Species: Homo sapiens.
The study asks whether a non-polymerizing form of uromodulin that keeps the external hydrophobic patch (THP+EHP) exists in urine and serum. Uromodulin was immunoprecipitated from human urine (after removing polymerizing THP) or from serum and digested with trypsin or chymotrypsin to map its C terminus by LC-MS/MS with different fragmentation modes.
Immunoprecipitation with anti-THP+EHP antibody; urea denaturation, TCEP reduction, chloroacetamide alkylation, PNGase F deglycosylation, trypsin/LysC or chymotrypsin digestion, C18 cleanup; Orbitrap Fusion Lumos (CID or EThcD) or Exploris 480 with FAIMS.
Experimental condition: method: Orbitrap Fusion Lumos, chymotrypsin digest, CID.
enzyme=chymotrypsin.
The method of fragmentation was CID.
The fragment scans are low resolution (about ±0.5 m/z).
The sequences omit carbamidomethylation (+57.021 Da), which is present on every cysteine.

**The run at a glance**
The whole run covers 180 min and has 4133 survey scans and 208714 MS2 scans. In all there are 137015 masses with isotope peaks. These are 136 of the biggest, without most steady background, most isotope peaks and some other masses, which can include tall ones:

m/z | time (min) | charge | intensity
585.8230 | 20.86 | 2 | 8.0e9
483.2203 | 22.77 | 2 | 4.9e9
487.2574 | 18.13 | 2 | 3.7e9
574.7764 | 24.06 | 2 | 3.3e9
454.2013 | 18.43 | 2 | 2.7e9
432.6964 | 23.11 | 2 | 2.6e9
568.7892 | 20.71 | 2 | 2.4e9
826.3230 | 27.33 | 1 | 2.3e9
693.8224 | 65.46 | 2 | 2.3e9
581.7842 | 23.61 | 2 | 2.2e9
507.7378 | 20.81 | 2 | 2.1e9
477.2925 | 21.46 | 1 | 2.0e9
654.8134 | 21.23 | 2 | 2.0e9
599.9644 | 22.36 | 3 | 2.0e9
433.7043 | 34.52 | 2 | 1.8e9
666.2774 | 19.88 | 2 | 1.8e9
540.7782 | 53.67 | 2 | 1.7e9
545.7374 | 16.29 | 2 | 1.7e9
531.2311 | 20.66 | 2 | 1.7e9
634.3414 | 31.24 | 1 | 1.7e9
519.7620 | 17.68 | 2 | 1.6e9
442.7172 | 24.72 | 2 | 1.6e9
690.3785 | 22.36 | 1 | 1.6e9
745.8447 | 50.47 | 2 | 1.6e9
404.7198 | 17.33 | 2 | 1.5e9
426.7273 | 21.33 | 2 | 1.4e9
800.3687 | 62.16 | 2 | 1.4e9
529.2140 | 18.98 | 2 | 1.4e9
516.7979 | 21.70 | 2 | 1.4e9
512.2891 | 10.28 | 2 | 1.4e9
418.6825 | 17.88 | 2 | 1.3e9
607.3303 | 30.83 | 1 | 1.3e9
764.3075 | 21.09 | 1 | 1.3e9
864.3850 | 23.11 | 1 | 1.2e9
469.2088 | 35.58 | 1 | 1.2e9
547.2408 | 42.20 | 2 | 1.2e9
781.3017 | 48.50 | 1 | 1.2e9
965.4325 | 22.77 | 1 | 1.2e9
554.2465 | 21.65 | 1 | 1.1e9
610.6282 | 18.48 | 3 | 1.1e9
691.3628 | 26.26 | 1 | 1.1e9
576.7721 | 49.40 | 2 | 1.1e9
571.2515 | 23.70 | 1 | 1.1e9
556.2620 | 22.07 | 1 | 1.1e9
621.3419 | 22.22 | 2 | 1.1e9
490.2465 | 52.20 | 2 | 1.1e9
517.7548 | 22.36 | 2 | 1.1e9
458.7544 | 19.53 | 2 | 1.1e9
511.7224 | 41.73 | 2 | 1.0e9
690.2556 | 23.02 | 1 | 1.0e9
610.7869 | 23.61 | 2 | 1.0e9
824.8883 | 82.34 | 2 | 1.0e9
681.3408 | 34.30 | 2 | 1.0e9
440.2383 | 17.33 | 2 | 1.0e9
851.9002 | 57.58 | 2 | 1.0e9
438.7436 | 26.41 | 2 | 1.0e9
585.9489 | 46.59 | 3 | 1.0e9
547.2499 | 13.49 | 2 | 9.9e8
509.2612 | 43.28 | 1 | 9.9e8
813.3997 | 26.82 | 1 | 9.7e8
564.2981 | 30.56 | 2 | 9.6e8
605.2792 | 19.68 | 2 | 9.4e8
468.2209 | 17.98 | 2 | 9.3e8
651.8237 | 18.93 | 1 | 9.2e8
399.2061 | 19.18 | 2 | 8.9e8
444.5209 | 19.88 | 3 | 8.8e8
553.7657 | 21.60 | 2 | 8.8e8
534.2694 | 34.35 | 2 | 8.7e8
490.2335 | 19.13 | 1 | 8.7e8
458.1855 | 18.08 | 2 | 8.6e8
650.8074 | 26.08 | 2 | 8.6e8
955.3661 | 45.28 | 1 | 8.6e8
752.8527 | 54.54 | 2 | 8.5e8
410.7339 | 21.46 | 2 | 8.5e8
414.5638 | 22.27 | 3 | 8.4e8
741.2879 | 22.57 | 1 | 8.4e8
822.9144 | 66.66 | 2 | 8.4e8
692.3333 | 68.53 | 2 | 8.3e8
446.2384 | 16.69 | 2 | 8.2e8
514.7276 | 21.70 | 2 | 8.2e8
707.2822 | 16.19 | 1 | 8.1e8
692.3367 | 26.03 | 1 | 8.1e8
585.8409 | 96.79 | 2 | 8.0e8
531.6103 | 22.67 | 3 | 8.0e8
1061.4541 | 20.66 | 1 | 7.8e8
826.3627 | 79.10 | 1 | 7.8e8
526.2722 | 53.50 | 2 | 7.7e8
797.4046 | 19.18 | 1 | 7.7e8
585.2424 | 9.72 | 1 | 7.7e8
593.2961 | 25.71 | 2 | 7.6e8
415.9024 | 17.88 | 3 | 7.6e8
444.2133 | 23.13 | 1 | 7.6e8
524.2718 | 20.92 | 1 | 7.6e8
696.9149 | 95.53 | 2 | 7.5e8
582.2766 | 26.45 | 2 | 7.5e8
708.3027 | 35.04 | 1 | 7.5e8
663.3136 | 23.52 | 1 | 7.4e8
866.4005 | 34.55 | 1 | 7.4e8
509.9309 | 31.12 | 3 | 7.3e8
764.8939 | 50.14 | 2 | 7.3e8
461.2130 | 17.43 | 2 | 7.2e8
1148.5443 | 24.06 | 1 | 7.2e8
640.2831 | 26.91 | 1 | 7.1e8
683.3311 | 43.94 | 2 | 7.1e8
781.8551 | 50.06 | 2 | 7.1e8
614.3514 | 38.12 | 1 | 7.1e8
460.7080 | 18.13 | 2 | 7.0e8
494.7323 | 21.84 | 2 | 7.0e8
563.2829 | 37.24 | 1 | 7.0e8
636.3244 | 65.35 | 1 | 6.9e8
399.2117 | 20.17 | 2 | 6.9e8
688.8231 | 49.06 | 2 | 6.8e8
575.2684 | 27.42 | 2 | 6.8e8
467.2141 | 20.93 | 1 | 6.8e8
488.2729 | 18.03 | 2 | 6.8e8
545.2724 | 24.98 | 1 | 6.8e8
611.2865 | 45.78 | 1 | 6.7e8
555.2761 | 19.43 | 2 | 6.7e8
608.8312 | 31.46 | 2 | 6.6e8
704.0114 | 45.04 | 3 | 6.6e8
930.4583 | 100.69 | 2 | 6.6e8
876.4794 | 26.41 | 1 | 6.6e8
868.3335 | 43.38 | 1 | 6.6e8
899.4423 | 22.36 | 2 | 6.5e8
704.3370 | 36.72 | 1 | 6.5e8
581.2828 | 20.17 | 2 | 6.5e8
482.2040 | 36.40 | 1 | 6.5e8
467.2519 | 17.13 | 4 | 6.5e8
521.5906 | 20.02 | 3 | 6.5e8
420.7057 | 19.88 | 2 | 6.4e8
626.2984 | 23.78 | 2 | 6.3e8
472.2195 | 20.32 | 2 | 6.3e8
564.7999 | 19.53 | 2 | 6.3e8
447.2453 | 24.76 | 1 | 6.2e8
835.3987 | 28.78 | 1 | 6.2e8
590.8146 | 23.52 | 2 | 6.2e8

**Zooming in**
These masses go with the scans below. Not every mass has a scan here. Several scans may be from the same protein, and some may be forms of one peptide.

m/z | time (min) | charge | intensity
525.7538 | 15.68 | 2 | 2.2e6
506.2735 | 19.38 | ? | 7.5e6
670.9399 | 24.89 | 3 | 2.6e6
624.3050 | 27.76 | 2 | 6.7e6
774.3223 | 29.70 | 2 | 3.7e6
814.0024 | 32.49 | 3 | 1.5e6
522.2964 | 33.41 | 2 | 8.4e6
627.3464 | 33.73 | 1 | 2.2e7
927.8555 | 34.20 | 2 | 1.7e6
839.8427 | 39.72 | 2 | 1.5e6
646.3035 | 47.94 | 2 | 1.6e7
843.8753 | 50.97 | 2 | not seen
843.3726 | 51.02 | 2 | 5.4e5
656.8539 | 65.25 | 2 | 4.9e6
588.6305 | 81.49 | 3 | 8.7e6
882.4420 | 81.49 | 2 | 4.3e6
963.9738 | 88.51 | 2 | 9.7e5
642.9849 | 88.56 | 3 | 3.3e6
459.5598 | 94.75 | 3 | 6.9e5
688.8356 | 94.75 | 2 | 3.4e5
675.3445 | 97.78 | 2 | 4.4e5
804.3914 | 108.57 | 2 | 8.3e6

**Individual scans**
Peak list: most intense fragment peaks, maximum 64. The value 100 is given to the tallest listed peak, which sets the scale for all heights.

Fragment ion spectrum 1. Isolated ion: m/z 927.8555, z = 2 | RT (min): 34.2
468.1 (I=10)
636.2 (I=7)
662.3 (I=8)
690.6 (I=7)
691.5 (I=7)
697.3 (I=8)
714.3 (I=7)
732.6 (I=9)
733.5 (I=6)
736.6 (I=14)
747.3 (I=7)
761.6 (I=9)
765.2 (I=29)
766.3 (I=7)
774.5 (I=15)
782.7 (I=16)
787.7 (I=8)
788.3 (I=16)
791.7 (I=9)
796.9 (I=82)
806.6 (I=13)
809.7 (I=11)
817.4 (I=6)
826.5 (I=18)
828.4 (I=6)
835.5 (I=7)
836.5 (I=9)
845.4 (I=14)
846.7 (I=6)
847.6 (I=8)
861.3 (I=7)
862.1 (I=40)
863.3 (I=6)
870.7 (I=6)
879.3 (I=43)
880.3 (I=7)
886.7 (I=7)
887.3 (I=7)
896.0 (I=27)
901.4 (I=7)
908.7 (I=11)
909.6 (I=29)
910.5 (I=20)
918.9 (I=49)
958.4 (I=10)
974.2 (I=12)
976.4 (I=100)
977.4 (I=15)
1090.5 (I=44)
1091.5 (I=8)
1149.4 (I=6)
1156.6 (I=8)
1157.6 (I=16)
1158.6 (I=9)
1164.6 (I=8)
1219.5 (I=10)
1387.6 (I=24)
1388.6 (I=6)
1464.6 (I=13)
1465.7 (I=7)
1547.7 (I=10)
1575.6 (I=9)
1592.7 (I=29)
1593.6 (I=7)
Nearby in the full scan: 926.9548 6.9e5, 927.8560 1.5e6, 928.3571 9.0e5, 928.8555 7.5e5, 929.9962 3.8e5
Proposed sequence: CM(+15.99)CPAENPGCRDQPF - 99%
Protein: Fibulin-5 (FBLN5, Q9UBX5)
Peak annotations:
| m/z | ion |
|---|---|
| 662.3 | y5 |
| 976.4 | y8 |
| 1090.5 | y9 |
| 1219.5 | y10 |
| 1387.6 | y12 |
| 1547.7 | y13 |
| 774.5 | y13²⁺ |
| 468.1 | b3 |
| 636.2 | b5 |
| 765.2 | b6 |
| 1464.6 | b12 |
| 1592.7 | b13 |
| 796.9 | b13²⁺ |
| 845.4 | b14²⁺ |
| 747.3 | b6-H2O |
| 861.3 | b7-H2O |
| 1575.6 | b13-NH3 |
| 879.3 | y7 or b7 |
| 958.4 | y8-H2O or b8-H2O |
| 918.9 | prec-H2O²⁺ |
| 766.3 | b6 13C |
| 977.4 | y8 13C |
| 1091.5 | y9 13C |
| 1388.6 | y12 13C |
| 1465.7 | b12 13C |
| 1593.6 | b13 13C |

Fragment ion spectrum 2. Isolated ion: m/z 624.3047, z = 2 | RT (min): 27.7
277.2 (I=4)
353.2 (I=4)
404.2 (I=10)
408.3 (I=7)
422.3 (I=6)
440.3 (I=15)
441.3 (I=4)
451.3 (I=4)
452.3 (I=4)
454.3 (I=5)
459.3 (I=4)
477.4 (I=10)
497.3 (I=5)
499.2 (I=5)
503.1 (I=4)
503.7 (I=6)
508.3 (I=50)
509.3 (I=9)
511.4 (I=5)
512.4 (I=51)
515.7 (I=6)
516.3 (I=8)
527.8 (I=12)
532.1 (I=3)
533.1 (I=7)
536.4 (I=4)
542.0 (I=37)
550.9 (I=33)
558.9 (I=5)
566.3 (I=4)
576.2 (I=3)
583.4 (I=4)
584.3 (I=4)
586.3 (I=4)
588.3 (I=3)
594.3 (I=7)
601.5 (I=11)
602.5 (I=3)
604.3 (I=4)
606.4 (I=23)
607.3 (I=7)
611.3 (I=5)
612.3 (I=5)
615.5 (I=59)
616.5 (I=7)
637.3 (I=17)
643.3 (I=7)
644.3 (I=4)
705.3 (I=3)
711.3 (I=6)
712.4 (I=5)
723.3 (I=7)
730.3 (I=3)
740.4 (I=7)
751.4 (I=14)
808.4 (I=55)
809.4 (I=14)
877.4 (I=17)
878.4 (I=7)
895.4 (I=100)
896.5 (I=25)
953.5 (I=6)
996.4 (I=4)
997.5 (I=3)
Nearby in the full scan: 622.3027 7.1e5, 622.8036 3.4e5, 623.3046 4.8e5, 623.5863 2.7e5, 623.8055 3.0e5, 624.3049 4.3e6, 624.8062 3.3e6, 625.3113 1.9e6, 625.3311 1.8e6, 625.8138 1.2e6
Proposed sequence: (-17.03)-QIKSGNEGREF - 99%
Protein: Fibulin-5 (FBLN5, Q9UBX5)
Peak annotations:
| m/z | ion |
|---|---|
| 451.3 | y3 |
| 508.3 | y4 |
| 637.3 | y5 |
| 751.4 | y6 |
| 808.4 | y7 |
| 895.4 | y8 |
| 512.4 | y9²⁺ |
| 353.2 | b3 |
| 440.3 | b4 |
| 497.3 | b5 |
| 611.3 | b6 |
| 740.4 | b7 |
| 953.5 | b9 |
| 477.4 | b9²⁺ |
| 542.0 | b10²⁺ |
| 277.2 | y2-H2O |
| 877.4 | y8-H2O |
| 422.3 | b4-H2O |
| 594.3 | b6-NH3 |
| 723.3 | b7-NH3 |
| 615.5 | prec-H2O²⁺ |
| 441.3 | b4 13C |
| 509.3 | y4 13C |
| 809.4 | y7 13C |
| 896.5 | y8 13C |

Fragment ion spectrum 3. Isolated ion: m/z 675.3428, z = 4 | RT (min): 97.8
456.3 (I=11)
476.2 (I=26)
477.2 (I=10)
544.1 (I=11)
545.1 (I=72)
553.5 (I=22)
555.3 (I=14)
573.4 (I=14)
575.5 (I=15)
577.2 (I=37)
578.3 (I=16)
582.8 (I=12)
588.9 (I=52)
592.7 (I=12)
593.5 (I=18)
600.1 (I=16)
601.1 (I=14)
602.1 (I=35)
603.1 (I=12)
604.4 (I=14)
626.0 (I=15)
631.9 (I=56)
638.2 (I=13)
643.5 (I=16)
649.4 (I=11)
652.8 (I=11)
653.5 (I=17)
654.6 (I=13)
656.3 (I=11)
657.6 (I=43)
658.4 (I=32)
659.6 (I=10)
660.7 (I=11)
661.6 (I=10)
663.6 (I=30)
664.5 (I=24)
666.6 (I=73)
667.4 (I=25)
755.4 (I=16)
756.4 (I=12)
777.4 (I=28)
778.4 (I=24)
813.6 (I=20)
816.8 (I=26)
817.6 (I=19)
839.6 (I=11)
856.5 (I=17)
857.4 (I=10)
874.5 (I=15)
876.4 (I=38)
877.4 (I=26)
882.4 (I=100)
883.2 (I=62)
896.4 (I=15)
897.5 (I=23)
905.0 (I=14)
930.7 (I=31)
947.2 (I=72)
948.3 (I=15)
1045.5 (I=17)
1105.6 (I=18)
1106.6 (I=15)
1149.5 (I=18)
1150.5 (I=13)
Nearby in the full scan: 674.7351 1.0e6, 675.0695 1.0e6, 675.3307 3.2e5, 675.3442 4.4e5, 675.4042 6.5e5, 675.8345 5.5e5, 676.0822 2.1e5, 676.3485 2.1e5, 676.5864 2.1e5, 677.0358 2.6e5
Proposed sequence: no confident match

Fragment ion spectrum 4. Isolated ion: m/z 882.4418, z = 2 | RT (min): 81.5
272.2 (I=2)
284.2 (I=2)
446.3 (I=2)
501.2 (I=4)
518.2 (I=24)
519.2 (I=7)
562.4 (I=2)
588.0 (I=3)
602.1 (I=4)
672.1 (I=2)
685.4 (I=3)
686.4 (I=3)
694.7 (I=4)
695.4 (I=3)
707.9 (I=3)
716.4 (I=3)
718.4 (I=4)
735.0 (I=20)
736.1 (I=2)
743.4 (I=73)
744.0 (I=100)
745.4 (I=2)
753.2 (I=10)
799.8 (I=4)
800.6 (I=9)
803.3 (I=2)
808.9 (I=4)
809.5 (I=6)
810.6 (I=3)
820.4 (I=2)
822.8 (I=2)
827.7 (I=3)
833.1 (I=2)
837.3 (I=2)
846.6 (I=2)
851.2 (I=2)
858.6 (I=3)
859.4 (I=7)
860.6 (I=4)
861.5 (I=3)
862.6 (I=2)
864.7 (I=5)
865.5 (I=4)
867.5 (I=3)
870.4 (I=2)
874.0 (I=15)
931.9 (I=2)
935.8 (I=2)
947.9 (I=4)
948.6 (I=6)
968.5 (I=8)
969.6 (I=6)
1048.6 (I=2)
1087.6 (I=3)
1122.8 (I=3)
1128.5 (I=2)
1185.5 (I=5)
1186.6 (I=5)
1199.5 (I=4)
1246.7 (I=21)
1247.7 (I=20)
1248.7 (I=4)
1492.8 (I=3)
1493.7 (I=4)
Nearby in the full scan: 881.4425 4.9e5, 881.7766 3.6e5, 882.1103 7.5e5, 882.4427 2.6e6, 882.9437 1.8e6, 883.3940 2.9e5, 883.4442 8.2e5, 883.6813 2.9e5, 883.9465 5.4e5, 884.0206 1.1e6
Proposed sequence: RDMDVVSGRSVPADIF - 99%
Protein: Fibulin-5 (FBLN5, Q9UBX5)
Peak annotations:
| m/z | ion |
|---|---|
| 562.4 | y5 |
| 1048.6 | y10 |
| 1246.7 | y12 |
| 1492.8 | y14 |
| 272.2 | b2 |
| 518.2 | b4 |
| 716.4 | b6 |
| 803.3 | b7 |
| 743.4 | b14²⁺ |
| 501.2 | b4-NH3 |
| 1185.5 | b11-NH3 |
| 519.2 | b4 13C |
| 1186.6 | b11-NH3 13C |
| 1247.7 | y12 13C |

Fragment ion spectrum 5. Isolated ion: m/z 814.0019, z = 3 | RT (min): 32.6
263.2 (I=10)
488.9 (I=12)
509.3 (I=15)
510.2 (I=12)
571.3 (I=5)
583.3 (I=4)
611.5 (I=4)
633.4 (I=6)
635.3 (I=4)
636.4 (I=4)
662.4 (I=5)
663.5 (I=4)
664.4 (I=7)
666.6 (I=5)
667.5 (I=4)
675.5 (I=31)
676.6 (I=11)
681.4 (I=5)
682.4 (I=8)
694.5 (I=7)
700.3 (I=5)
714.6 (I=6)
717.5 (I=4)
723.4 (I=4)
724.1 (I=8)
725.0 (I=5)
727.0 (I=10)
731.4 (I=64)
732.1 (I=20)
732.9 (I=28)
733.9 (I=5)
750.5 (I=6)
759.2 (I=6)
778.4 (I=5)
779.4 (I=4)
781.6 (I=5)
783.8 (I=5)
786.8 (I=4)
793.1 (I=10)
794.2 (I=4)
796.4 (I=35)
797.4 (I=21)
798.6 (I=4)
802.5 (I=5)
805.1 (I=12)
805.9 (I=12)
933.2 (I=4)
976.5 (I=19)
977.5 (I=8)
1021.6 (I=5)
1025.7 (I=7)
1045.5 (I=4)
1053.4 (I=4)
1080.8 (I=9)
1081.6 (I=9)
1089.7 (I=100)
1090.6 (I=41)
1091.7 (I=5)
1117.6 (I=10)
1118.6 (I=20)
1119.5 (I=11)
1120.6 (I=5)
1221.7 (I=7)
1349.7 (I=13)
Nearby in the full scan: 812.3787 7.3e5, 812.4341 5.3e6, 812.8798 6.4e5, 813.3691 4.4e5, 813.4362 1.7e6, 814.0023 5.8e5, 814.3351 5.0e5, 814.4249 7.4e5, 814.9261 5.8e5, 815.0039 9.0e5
Against scan 1, this peptide measures about 585.29 Da heavier. Shared peaks include that scan's y5 and y8. Moved by the same mass, divided by the ion's charge: that scan's b3 to 1053.4 (b8 here), b5 to 1221.7 (b10 here), b13²⁺ to 1089.7 (b18²⁺ here).
Proposed sequence: ISDNRCM(+15.99)CPAENPGCRDQPF - 90%
Protein: Fibulin-5 (FBLN5, Q9UBX5)
Peak annotations:
| m/z | ion |
|---|---|
| 263.2 | y2 |
| 662.4 | y5 |
| 976.5 | y8 |
| 488.9 | y8²⁺ |
| 694.5 | y12²⁺ |
| 1053.4 | b8 |
| 1221.7 | b10 |
| 611.5 | b10²⁺ |
| 675.5 | b11²⁺ |
| 732.9 | b12²⁺ |
| 781.6 | b13²⁺ |
| 1025.7 | b17²⁺ |
| 1089.7 | b18²⁺ |
| 727.0 | b18³⁺ |
| 977.5 | y8 13C |

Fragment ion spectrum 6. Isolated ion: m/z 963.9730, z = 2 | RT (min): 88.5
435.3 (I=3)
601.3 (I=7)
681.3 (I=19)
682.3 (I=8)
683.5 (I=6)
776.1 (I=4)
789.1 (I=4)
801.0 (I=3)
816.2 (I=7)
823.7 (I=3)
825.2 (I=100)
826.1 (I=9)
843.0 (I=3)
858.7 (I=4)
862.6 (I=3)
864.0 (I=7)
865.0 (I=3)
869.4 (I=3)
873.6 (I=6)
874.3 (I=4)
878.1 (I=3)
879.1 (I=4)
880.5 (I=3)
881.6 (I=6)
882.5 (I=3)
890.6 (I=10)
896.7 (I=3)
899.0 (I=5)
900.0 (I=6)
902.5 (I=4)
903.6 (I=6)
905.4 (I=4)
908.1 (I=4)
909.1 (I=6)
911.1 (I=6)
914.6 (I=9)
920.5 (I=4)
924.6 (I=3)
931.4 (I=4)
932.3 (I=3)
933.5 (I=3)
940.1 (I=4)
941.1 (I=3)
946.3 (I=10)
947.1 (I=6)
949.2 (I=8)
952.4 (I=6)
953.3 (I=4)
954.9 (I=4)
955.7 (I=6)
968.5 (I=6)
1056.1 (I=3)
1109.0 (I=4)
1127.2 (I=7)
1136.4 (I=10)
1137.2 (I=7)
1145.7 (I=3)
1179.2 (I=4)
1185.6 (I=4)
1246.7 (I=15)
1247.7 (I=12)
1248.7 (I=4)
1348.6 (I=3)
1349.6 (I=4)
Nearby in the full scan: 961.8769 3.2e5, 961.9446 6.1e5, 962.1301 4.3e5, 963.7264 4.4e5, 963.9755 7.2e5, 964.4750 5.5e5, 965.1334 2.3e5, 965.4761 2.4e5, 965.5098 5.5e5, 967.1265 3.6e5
Relative to scan 4, this peptide measures about 163.06 Da heavier. The peaks in common include scan 4's y12. Moved by the same mass, divided by the ion's charge: scan 4's b2 to 435.3 (b3 here), b4 to 681.3 (b5 here), b14²⁺ to 825.2 (b15²⁺ here).
Proposed sequence: YRDMDVVSGRSVPADIF - 99%
Protein: Fibulin-5 (FBLN5, Q9UBX5)
Peak annotations:
| m/z | ion |
|---|---|
| 1246.7 | y12 |
| 435.3 | b3 |
| 681.3 | b5 |
| 825.2 | b15²⁺ |
| 1348.6 | b12-NH3 |
| 682.3 | b5 13C |
| 1247.7 | y12 13C |

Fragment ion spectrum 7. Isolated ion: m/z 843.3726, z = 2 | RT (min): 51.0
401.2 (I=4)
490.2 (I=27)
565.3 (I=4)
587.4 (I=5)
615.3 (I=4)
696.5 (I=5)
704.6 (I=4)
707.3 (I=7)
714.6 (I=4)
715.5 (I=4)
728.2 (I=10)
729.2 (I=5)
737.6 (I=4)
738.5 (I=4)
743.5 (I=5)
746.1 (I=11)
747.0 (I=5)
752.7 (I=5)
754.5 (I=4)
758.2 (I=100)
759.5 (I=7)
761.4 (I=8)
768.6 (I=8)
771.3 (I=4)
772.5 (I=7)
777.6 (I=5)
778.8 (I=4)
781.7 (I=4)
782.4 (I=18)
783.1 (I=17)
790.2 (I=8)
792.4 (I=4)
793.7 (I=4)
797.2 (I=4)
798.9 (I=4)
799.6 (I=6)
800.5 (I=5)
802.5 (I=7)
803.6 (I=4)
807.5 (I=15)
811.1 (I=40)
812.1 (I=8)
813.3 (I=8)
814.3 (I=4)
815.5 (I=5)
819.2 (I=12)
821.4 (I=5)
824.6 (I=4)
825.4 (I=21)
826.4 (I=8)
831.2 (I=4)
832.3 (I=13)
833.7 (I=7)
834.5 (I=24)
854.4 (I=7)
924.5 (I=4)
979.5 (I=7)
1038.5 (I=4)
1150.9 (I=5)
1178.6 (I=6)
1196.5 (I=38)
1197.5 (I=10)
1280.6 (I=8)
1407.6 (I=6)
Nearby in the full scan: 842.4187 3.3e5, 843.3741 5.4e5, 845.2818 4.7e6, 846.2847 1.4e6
Proposed sequence: GHPNPGM(+15.99)FPSGTPGGPY - 90%
Protein: Peflin (PEF1, Q9UBV8)
Peak annotations:
| m/z | ion |
|---|---|
| 490.2 | y5 |
| 832.3 | y9 |
| 979.5 | y10 |
| 1280.6 | y13 |
| 707.3 | b7 |
| 854.4 | b8 |
| 1038.5 | b10 |
| 1196.5 | b12 |
| 1407.6 | b15 |
| 1178.6 | b12-H2O |
| 834.5 | prec-H2O²⁺ |
| 1197.5 | b12 13C |

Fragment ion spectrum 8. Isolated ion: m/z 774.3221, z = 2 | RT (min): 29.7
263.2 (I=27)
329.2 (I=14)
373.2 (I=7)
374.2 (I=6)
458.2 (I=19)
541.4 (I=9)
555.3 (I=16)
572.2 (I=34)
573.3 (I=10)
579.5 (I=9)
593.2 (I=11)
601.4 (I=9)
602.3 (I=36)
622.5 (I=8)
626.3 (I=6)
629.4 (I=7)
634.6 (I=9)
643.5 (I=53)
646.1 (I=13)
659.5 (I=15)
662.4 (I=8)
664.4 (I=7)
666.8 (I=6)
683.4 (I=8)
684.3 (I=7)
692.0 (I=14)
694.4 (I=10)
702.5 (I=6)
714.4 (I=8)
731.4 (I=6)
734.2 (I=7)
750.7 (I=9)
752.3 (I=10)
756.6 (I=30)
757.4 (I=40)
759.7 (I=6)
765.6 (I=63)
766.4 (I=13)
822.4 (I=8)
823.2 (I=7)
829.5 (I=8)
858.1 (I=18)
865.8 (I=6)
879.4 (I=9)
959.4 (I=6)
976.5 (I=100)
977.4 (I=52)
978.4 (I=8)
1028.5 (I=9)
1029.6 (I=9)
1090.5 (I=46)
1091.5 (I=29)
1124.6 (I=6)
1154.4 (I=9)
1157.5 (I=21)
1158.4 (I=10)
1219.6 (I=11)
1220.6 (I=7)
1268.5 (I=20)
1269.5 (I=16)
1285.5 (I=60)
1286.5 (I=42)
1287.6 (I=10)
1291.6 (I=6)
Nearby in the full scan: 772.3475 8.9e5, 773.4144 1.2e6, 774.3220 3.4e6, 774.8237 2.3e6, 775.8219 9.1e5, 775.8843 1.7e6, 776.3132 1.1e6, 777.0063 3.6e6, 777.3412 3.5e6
Against scan 1, this peptide measures about 307.07 Da lighter. Recurring here: that scan's y5, y8, y9 and y10. Shifted by that mass, divided by the ion's charge: that scan's b5 to 329.2 (b3 here), b6 to 458.2 (b4 here), b12 to 1157.5 (b10 here), b13 to 1285.5 (b11 here), b13²⁺ to 643.5 (b11²⁺ here).
Proposed sequence: CPAENPGCRDQPF - 99%
Protein: Fibulin-5 (FBLN5, Q9UBX5)
Peak annotations:
| m/z | ion |
|---|---|
| 263.2 | y2 |
| 662.4 | y5 |
| 822.4 | y6 |
| 879.4 | y7 |
| 976.5 | y8 |
| 1090.5 | y9 |
| 1219.6 | y10 |
| 646.1 | y11²⁺ |
| 694.4 | y12²⁺ |
| 329.2 | b3 |
| 458.2 | b4 |
| 572.2 | b5 |
| 1157.5 | b10 |
| 1285.5 | b11 |
| 643.5 | b11²⁺ |
| 692.0 | b12²⁺ |
| 373.2 | y3-H2O |
| 959.4 | y8-NH3 |
| 601.4 | y10-H2O²⁺ |
| 555.3 | b5-NH3 |
| 1268.5 | b11-NH3 |
| 765.6 | prec-H2O²⁺ |
| 573.3 | b5 13C |
| 977.4 | y8 13C |
| 1091.5 | y9 13C |
| 1158.4 | b10 13C |
| 1220.6 | y10 13C |
| 1269.5 | b11-NH3 13C |
| 1286.5 | b11 13C |

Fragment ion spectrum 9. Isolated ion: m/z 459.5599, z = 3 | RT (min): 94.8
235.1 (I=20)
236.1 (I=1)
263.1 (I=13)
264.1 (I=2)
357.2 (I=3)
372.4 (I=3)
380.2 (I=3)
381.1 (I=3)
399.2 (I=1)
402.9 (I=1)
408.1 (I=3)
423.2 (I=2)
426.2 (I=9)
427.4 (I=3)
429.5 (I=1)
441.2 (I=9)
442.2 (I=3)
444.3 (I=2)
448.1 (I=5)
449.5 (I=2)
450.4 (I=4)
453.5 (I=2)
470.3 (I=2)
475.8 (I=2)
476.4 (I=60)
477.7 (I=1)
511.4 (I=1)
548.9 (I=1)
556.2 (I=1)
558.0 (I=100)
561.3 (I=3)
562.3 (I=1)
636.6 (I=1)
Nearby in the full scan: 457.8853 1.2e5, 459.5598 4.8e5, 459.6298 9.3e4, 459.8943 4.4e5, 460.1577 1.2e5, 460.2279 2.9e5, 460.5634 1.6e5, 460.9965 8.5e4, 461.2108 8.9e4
Proposed sequence: DFYPGKIDVHW - 99%
Protein: Zinc-alpha-2-glycoprotein (AZGP1, P25311)
Peak annotations:
| m/z | ion |
|---|---|
| 441.2 | y3 |
| 476.4 | y8²⁺ |
| 558.0 | y9²⁺ |
| 372.4 | y9³⁺ |
| 263.1 | b2 |
| 426.2 | b3 |
| 423.2 | y3-H2O |
| 408.1 | b3-H2O |
| 235.1 | a2 |
| 442.2 | y3 13C |

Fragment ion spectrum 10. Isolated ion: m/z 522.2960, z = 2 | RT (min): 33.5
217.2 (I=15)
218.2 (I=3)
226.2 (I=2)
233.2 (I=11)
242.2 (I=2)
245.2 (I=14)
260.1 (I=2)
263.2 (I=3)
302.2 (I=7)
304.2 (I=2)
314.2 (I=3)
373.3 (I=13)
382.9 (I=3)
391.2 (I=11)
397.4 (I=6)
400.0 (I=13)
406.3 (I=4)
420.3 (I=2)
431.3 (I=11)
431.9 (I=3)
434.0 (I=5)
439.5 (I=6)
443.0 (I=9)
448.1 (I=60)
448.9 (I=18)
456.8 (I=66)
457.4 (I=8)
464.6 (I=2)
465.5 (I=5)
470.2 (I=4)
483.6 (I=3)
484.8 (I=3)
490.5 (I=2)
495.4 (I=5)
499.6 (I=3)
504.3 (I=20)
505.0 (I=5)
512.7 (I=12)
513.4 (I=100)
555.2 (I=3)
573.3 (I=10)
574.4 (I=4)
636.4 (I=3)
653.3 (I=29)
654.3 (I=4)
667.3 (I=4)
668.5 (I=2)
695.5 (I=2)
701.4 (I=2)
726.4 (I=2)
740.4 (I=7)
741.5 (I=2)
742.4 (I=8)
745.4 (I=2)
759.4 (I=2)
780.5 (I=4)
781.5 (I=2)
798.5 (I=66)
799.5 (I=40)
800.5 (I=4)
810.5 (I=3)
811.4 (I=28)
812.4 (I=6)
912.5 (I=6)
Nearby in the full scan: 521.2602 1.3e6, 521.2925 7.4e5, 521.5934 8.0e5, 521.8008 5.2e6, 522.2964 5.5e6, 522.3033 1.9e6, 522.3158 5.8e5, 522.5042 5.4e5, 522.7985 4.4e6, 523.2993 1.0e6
Proposed sequence: RQTGPISATL - 99%
Protein: Fibulin-5 (FBLN5, Q9UBX5)
Peak annotations:
| m/z | ion |
|---|---|
| 233.2 | y2 |
| 304.2 | y3 |
| 391.2 | y4 |
| 504.3 | y5 |
| 759.4 | y8 |
| 653.3 | b6 |
| 740.4 | b7 |
| 811.4 | b8 |
| 912.5 | b9 |
| 456.8 | b9²⁺ |
| 373.3 | y4-H2O |
| 636.4 | b6-NH3 |
| 513.4 | prec-H2O²⁺ |
| 654.3 | b6 13C |
| 812.4 | b8 13C |

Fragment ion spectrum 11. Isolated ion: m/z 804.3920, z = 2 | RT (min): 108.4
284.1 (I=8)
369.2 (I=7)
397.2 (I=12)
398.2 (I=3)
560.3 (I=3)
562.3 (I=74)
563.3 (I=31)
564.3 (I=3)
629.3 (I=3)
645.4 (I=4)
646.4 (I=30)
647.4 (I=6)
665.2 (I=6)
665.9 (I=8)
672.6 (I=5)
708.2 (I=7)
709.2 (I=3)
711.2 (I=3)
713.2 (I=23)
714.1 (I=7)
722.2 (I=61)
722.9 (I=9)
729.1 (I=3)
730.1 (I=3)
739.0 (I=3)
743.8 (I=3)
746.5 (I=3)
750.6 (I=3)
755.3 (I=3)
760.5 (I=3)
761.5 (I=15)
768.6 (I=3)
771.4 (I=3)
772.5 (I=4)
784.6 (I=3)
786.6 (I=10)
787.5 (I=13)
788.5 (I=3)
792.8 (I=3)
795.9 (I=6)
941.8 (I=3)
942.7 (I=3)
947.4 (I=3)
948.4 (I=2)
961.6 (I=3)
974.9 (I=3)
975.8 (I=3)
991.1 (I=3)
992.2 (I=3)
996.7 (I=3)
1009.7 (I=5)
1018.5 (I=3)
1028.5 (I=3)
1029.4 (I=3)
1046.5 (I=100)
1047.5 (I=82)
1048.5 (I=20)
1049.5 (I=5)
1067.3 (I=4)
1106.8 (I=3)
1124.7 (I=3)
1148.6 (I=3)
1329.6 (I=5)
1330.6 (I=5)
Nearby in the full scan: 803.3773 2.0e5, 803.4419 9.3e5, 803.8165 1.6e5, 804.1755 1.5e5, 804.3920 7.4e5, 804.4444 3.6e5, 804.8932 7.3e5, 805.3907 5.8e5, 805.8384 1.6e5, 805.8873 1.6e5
Proposed sequence: DMDVVSGRSVPADIF - 99%
Protein: Fibulin-5 (FBLN5, Q9UBX5)
Peak annotations:
| m/z | ion |
|---|---|
| 562.3 | y5 |
| 961.6 | y9 |
| 560.3 | b5 |
| 947.4 | b9 |
| 1046.5 | b10 |
| 1329.6 | b13 |
| 722.2 | b14²⁺ |
| 629.3 | b6-H2O |
| 1028.5 | b10-H2O |
| 1029.4 | b10-NH3 |
| 1018.5 | a10 |
| 563.3 | y5 13C |
| 948.4 | b9 13C |
| 1047.5 | b10 13C |
| 1330.6 | b13 13C |

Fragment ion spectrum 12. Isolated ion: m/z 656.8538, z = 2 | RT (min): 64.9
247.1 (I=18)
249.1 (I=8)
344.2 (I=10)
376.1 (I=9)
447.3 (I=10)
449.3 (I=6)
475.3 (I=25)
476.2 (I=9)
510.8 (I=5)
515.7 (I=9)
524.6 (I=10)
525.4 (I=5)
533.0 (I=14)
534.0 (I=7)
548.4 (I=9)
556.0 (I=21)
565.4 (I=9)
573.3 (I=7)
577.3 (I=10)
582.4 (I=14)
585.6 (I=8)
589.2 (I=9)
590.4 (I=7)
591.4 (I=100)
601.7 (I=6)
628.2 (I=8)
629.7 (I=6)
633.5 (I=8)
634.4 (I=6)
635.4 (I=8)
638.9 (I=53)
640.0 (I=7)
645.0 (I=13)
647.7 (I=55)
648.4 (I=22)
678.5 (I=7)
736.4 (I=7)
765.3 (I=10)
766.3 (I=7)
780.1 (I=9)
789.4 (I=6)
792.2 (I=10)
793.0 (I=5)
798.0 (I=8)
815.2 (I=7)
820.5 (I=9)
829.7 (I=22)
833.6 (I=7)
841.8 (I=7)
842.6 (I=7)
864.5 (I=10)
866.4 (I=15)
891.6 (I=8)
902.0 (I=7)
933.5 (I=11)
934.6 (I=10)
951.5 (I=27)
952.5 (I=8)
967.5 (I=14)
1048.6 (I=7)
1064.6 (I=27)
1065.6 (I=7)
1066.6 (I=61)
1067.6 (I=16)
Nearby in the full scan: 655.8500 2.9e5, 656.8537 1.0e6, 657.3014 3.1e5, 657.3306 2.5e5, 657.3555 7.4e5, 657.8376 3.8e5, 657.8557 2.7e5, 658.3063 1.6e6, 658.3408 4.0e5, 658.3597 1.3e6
Proposed sequence: FTISKTSTTVDL - 99%
Peak annotations:
| m/z | ion |
|---|---|
| 247.1 | y2 |
| 447.3 | y4 |
| 548.4 | y5 |
| 635.4 | y6 |
| 736.4 | y7 |
| 864.5 | y8 |
| 951.5 | y9 |
| 1064.6 | y10 |
| 533.0 | y10²⁺ |
| 249.1 | b2 |
| 449.3 | b4 |
| 577.3 | b5 |
| 765.3 | b7 |
| 866.4 | b8 |
| 967.5 | b9 |
| 1066.6 | b10 |
| 591.4 | b11²⁺ |
| 933.5 | y9-H2O |
| 344.2 | b3-H2O |
| 1048.6 | b10-H2O |
| 647.7 | prec-H2O²⁺ |
| 952.5 | y9 13C |
| 1065.6 | y10 13C |
| 1067.6 | b10 13C |

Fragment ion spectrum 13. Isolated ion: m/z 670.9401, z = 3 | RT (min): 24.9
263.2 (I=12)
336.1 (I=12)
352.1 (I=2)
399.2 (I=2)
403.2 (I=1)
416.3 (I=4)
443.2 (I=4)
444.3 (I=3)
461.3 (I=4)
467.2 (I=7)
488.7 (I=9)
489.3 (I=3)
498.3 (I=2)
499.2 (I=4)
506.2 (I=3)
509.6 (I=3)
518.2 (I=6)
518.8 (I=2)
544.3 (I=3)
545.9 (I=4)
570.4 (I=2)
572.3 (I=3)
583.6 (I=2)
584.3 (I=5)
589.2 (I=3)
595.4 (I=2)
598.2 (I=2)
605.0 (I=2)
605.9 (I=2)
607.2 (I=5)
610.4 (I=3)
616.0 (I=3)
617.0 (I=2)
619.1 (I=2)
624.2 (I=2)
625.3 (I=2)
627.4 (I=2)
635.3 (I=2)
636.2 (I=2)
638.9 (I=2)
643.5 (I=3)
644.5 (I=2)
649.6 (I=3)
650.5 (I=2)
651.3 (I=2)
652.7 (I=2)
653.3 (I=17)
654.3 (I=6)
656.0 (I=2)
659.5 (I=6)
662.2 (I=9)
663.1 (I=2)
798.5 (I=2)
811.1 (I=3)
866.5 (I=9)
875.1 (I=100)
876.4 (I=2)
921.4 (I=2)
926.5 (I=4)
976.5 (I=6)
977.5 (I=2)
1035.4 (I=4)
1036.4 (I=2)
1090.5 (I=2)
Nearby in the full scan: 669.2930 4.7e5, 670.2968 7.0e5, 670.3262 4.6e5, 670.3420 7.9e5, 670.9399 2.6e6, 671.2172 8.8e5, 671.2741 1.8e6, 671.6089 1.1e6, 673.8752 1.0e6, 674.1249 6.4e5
Relative to scan 1, this peptide measures about 156.10 Da heavier. Shared peaks include scan 1's y5, y8 and y9. Moved by the same mass, divided by the ion's charge: scan 1's b6 to 921.4 (b7 here), b13²⁺ to 875.1 (b14²⁺ here).
Proposed sequence: RCM(+15.99)CPAENPGCRDQPF - 99%
Protein: Fibulin-5 (FBLN5, Q9UBX5)
Peak annotations:
| m/z | ion |
|---|---|
| 263.2 | y2 |
| 506.2 | y4 |
| 662.2 | y5 |
| 976.5 | y8 |
| 488.7 | y8²⁺ |
| 1090.5 | y9 |
| 545.9 | y9²⁺ |
| 921.4 | b7 |
| 1035.4 | b8 |
| 518.2 | b8²⁺ |
| 811.1 | b13²⁺ |
| 875.1 | b14²⁺ |
| 607.2 | b4-NH3 |
| 663.1 | y5 13C |
| 977.5 | y8 13C |
| 1036.4 | b8 13C |

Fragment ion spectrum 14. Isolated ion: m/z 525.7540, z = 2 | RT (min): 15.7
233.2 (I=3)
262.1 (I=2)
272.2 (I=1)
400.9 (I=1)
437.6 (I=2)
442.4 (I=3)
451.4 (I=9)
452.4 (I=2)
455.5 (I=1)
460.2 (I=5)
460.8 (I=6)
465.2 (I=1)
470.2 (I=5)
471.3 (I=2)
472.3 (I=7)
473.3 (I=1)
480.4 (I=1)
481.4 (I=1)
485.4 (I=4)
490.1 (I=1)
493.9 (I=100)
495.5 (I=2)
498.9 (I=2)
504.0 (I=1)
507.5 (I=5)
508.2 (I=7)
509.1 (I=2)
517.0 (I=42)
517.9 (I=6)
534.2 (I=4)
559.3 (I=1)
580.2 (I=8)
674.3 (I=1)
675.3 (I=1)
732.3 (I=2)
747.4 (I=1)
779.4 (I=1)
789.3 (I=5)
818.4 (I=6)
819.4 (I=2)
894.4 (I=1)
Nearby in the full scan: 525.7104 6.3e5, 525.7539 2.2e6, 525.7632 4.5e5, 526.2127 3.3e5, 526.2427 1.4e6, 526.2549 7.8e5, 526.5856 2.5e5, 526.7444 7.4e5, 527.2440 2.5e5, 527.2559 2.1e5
Proposed sequence: RDM(+15.99)DVVSGR - 99%
Protein: Fibulin-5 (FBLN5, Q9UBX5)
Peak annotations:
| m/z | ion |
|---|---|
| 534.2 | b4 |
| 517.0 | prec-H2O²⁺ |

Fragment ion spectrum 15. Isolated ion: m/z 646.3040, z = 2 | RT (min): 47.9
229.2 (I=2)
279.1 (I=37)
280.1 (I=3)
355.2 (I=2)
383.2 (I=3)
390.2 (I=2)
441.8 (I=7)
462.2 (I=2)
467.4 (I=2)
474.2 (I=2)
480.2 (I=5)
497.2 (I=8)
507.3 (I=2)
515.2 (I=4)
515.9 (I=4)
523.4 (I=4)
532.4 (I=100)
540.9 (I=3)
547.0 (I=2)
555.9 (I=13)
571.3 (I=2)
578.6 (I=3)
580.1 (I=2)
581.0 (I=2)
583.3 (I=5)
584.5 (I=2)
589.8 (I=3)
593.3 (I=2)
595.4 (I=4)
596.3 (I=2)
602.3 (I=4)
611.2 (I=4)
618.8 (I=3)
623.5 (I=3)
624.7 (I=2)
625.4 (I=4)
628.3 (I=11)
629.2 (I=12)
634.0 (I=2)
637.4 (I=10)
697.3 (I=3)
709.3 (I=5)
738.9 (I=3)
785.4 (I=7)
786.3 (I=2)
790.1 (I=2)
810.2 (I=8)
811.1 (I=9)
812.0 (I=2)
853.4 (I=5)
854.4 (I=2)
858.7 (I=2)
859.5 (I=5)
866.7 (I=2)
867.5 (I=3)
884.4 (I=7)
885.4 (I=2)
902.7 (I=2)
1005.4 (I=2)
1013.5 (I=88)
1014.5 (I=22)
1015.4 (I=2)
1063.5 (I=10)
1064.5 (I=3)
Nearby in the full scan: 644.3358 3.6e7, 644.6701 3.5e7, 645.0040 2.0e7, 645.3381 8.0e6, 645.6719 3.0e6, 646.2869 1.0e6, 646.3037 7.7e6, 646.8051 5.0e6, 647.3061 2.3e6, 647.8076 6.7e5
Proposed sequence: IDPIRCEEPY - 99%
Protein: Fibulin-5 (FBLN5, Q9UBX5)
Peak annotations:
| m/z | ion |
|---|---|
| 279.1 | y2 |
| 697.3 | y5 |
| 853.4 | y6 |
| 1063.5 | y8 |
| 532.4 | y8²⁺ |
| 589.8 | y9²⁺ |
| 229.2 | b2 |
| 595.4 | b5 |
| 884.4 | b7 |
| 1013.5 | b8 |
| 555.9 | b9²⁺ |
| 867.5 | b7-NH3 |
| 637.4 | prec-H2O²⁺ |
| 854.4 | y6 13C |
| 885.4 | b7 13C |
| 1014.5 | b8 13C |
| 1064.5 | y8 13C |

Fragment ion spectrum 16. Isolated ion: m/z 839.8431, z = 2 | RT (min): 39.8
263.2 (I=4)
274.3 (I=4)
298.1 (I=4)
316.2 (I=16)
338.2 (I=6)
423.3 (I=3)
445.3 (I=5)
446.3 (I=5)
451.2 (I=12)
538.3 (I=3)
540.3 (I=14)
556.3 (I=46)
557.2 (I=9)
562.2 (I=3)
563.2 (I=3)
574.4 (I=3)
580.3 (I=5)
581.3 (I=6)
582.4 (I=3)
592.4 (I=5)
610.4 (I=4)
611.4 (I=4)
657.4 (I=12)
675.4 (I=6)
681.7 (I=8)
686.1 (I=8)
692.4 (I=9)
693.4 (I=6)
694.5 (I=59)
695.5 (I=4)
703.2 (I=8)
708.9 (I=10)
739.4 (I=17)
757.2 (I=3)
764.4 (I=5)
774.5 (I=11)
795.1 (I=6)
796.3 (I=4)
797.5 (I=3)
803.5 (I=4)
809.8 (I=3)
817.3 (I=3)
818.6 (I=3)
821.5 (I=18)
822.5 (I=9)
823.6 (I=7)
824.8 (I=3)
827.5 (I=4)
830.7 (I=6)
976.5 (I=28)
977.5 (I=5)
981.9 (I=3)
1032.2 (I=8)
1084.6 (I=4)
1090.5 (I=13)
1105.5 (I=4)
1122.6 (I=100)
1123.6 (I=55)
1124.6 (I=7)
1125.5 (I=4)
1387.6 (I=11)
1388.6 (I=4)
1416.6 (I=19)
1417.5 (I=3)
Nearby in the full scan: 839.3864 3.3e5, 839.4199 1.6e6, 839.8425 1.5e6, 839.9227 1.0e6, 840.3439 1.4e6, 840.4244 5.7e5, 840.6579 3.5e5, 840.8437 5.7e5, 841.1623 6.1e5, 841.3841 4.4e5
Relative to scan 8, the neutral mass is about 131.04 Da heavier. The peaks in common include scan 8's y2, y8, y9 and y12²⁺. Shifted by that mass, divided by the ion's charge: that scan's b5 to 703.2 (b6 here), b11 to 1416.6 (b12 here), b11²⁺ to 708.9 (b12²⁺ here).
Proposed sequence: MCPAENPGCRDQPF - 99%
Protein: Fibulin-5 (FBLN5, Q9UBX5)
Peak annotations:
| m/z | ion |
|---|---|
| 263.2 | y2 |
| 976.5 | y8 |
| 1090.5 | y9 |
| 610.4 | y10²⁺ |
| 1387.6 | y12 |
| 694.5 | y12²⁺ |
| 774.5 | y13²⁺ |
| 703.2 | b6 |
| 1416.6 | b12 |
| 708.9 | b12²⁺ |
| 675.4 | a6 |
| 977.5 | y8 13C |
| 1417.5 | b12 13C |

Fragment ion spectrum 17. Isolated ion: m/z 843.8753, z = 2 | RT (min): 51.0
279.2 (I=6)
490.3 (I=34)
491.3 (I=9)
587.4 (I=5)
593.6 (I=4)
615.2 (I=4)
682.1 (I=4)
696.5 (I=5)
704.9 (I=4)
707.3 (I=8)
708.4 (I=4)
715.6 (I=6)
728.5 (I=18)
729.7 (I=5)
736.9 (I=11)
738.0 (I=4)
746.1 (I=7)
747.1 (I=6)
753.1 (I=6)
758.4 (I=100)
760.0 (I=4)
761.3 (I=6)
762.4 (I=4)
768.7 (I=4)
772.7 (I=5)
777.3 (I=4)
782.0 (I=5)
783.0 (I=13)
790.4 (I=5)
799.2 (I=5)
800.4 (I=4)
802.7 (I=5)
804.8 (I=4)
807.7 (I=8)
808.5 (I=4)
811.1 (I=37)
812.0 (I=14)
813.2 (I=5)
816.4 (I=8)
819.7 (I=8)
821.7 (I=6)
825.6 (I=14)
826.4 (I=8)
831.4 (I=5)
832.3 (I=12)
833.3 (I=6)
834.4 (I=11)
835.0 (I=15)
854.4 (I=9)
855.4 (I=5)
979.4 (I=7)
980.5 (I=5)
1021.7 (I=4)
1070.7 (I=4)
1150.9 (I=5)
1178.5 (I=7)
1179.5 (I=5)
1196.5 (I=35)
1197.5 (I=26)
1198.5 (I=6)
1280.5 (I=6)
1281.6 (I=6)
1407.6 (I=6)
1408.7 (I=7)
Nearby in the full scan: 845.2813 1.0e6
Proposed sequence: GHPNPGM(+15.99)FPSGTPGGPY via the M+1 peak - 80%; GHPNP(+15.99)GMFPSGTPGGPY via the M+1 peak - 10%
The site of the modification is ambiguous.
Protein: Peflin (PEF1, Q9UBV8)
Peak annotations, taking the likeliest candidate:
| m/z | ion |
|---|---|
| 279.2 | y2 |
| 490.3 | y5 |
| 832.3 | y9 |
| 979.4 | y10 |
| 1280.5 | y13 |
| 707.3 | b7 |
| 854.4 | b8 |
| 1196.5 | b12 |
| 1407.6 | b15 |
| 1178.5 | b12-H2O |
| 834.4 | prec-H2O²⁺ |
| 491.3 | y5 13C |
| 708.4 | b7 13C |
| 833.3 | y9 13C |
| 855.4 | b8 13C |
| 980.5 | y10 13C |
| 1197.5 | b12 13C |
| 1281.6 | y13 13C |

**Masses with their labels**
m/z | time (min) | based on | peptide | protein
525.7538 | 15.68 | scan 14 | RDM(+15.99)DVVSGR | FBLN5
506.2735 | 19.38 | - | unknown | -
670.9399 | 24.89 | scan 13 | RCM(+15.99)CPAENPGCRDQPF | FBLN5
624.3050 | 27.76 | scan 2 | (-17.03)-QIKSGNEGREF | FBLN5
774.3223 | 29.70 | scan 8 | CPAENPGCRDQPF | FBLN5
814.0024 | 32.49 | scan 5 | ISDNRCM(+15.99)CPAENPGCRDQPF | FBLN5
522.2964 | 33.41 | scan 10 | RQTGPISATL | FBLN5
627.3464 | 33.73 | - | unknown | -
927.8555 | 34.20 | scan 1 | CM(+15.99)CPAENPGCRDQPF | FBLN5
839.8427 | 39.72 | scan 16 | MCPAENPGCRDQPF | FBLN5
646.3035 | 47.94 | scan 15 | IDPIRCEEPY | FBLN5
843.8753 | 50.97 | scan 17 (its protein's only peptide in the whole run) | GHPNPGM(+15.99)FPSGTPGGPY via the M+1 peak (site uncertain) | PEF1 (rests on one peptide)
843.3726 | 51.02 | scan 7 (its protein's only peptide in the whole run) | GHPNPGM(+15.99)FPSGTPGGPY | PEF1 (rests on one peptide)
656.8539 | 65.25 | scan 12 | FTISKTSTTVDL | -
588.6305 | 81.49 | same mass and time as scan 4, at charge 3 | RDMDVVSGRSVPADIF | FBLN5
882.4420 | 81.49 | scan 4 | RDMDVVSGRSVPADIF | FBLN5
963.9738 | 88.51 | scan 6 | YRDMDVVSGRSVPADIF | FBLN5
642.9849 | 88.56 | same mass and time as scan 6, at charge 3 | YRDMDVVSGRSVPADIF | FBLN5
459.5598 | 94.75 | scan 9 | DFYPGKIDVHW | AZGP1
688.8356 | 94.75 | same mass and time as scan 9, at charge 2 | DFYPGKIDVHW | AZGP1
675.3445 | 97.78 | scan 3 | unknown | -
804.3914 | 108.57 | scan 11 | DMDVVSGRSVPADIF | FBLN5

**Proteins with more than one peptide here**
- Scans 1, 2, 4, 5, 6, 8, 10, 11, 13, 14, 15 and 16: 12 peptides of Fibulin-5 (FBLN5, Q9UBX5). These scans cover residues 315-324, 327-346, 350-366, 382-392 and 395-404 of its 448 residues.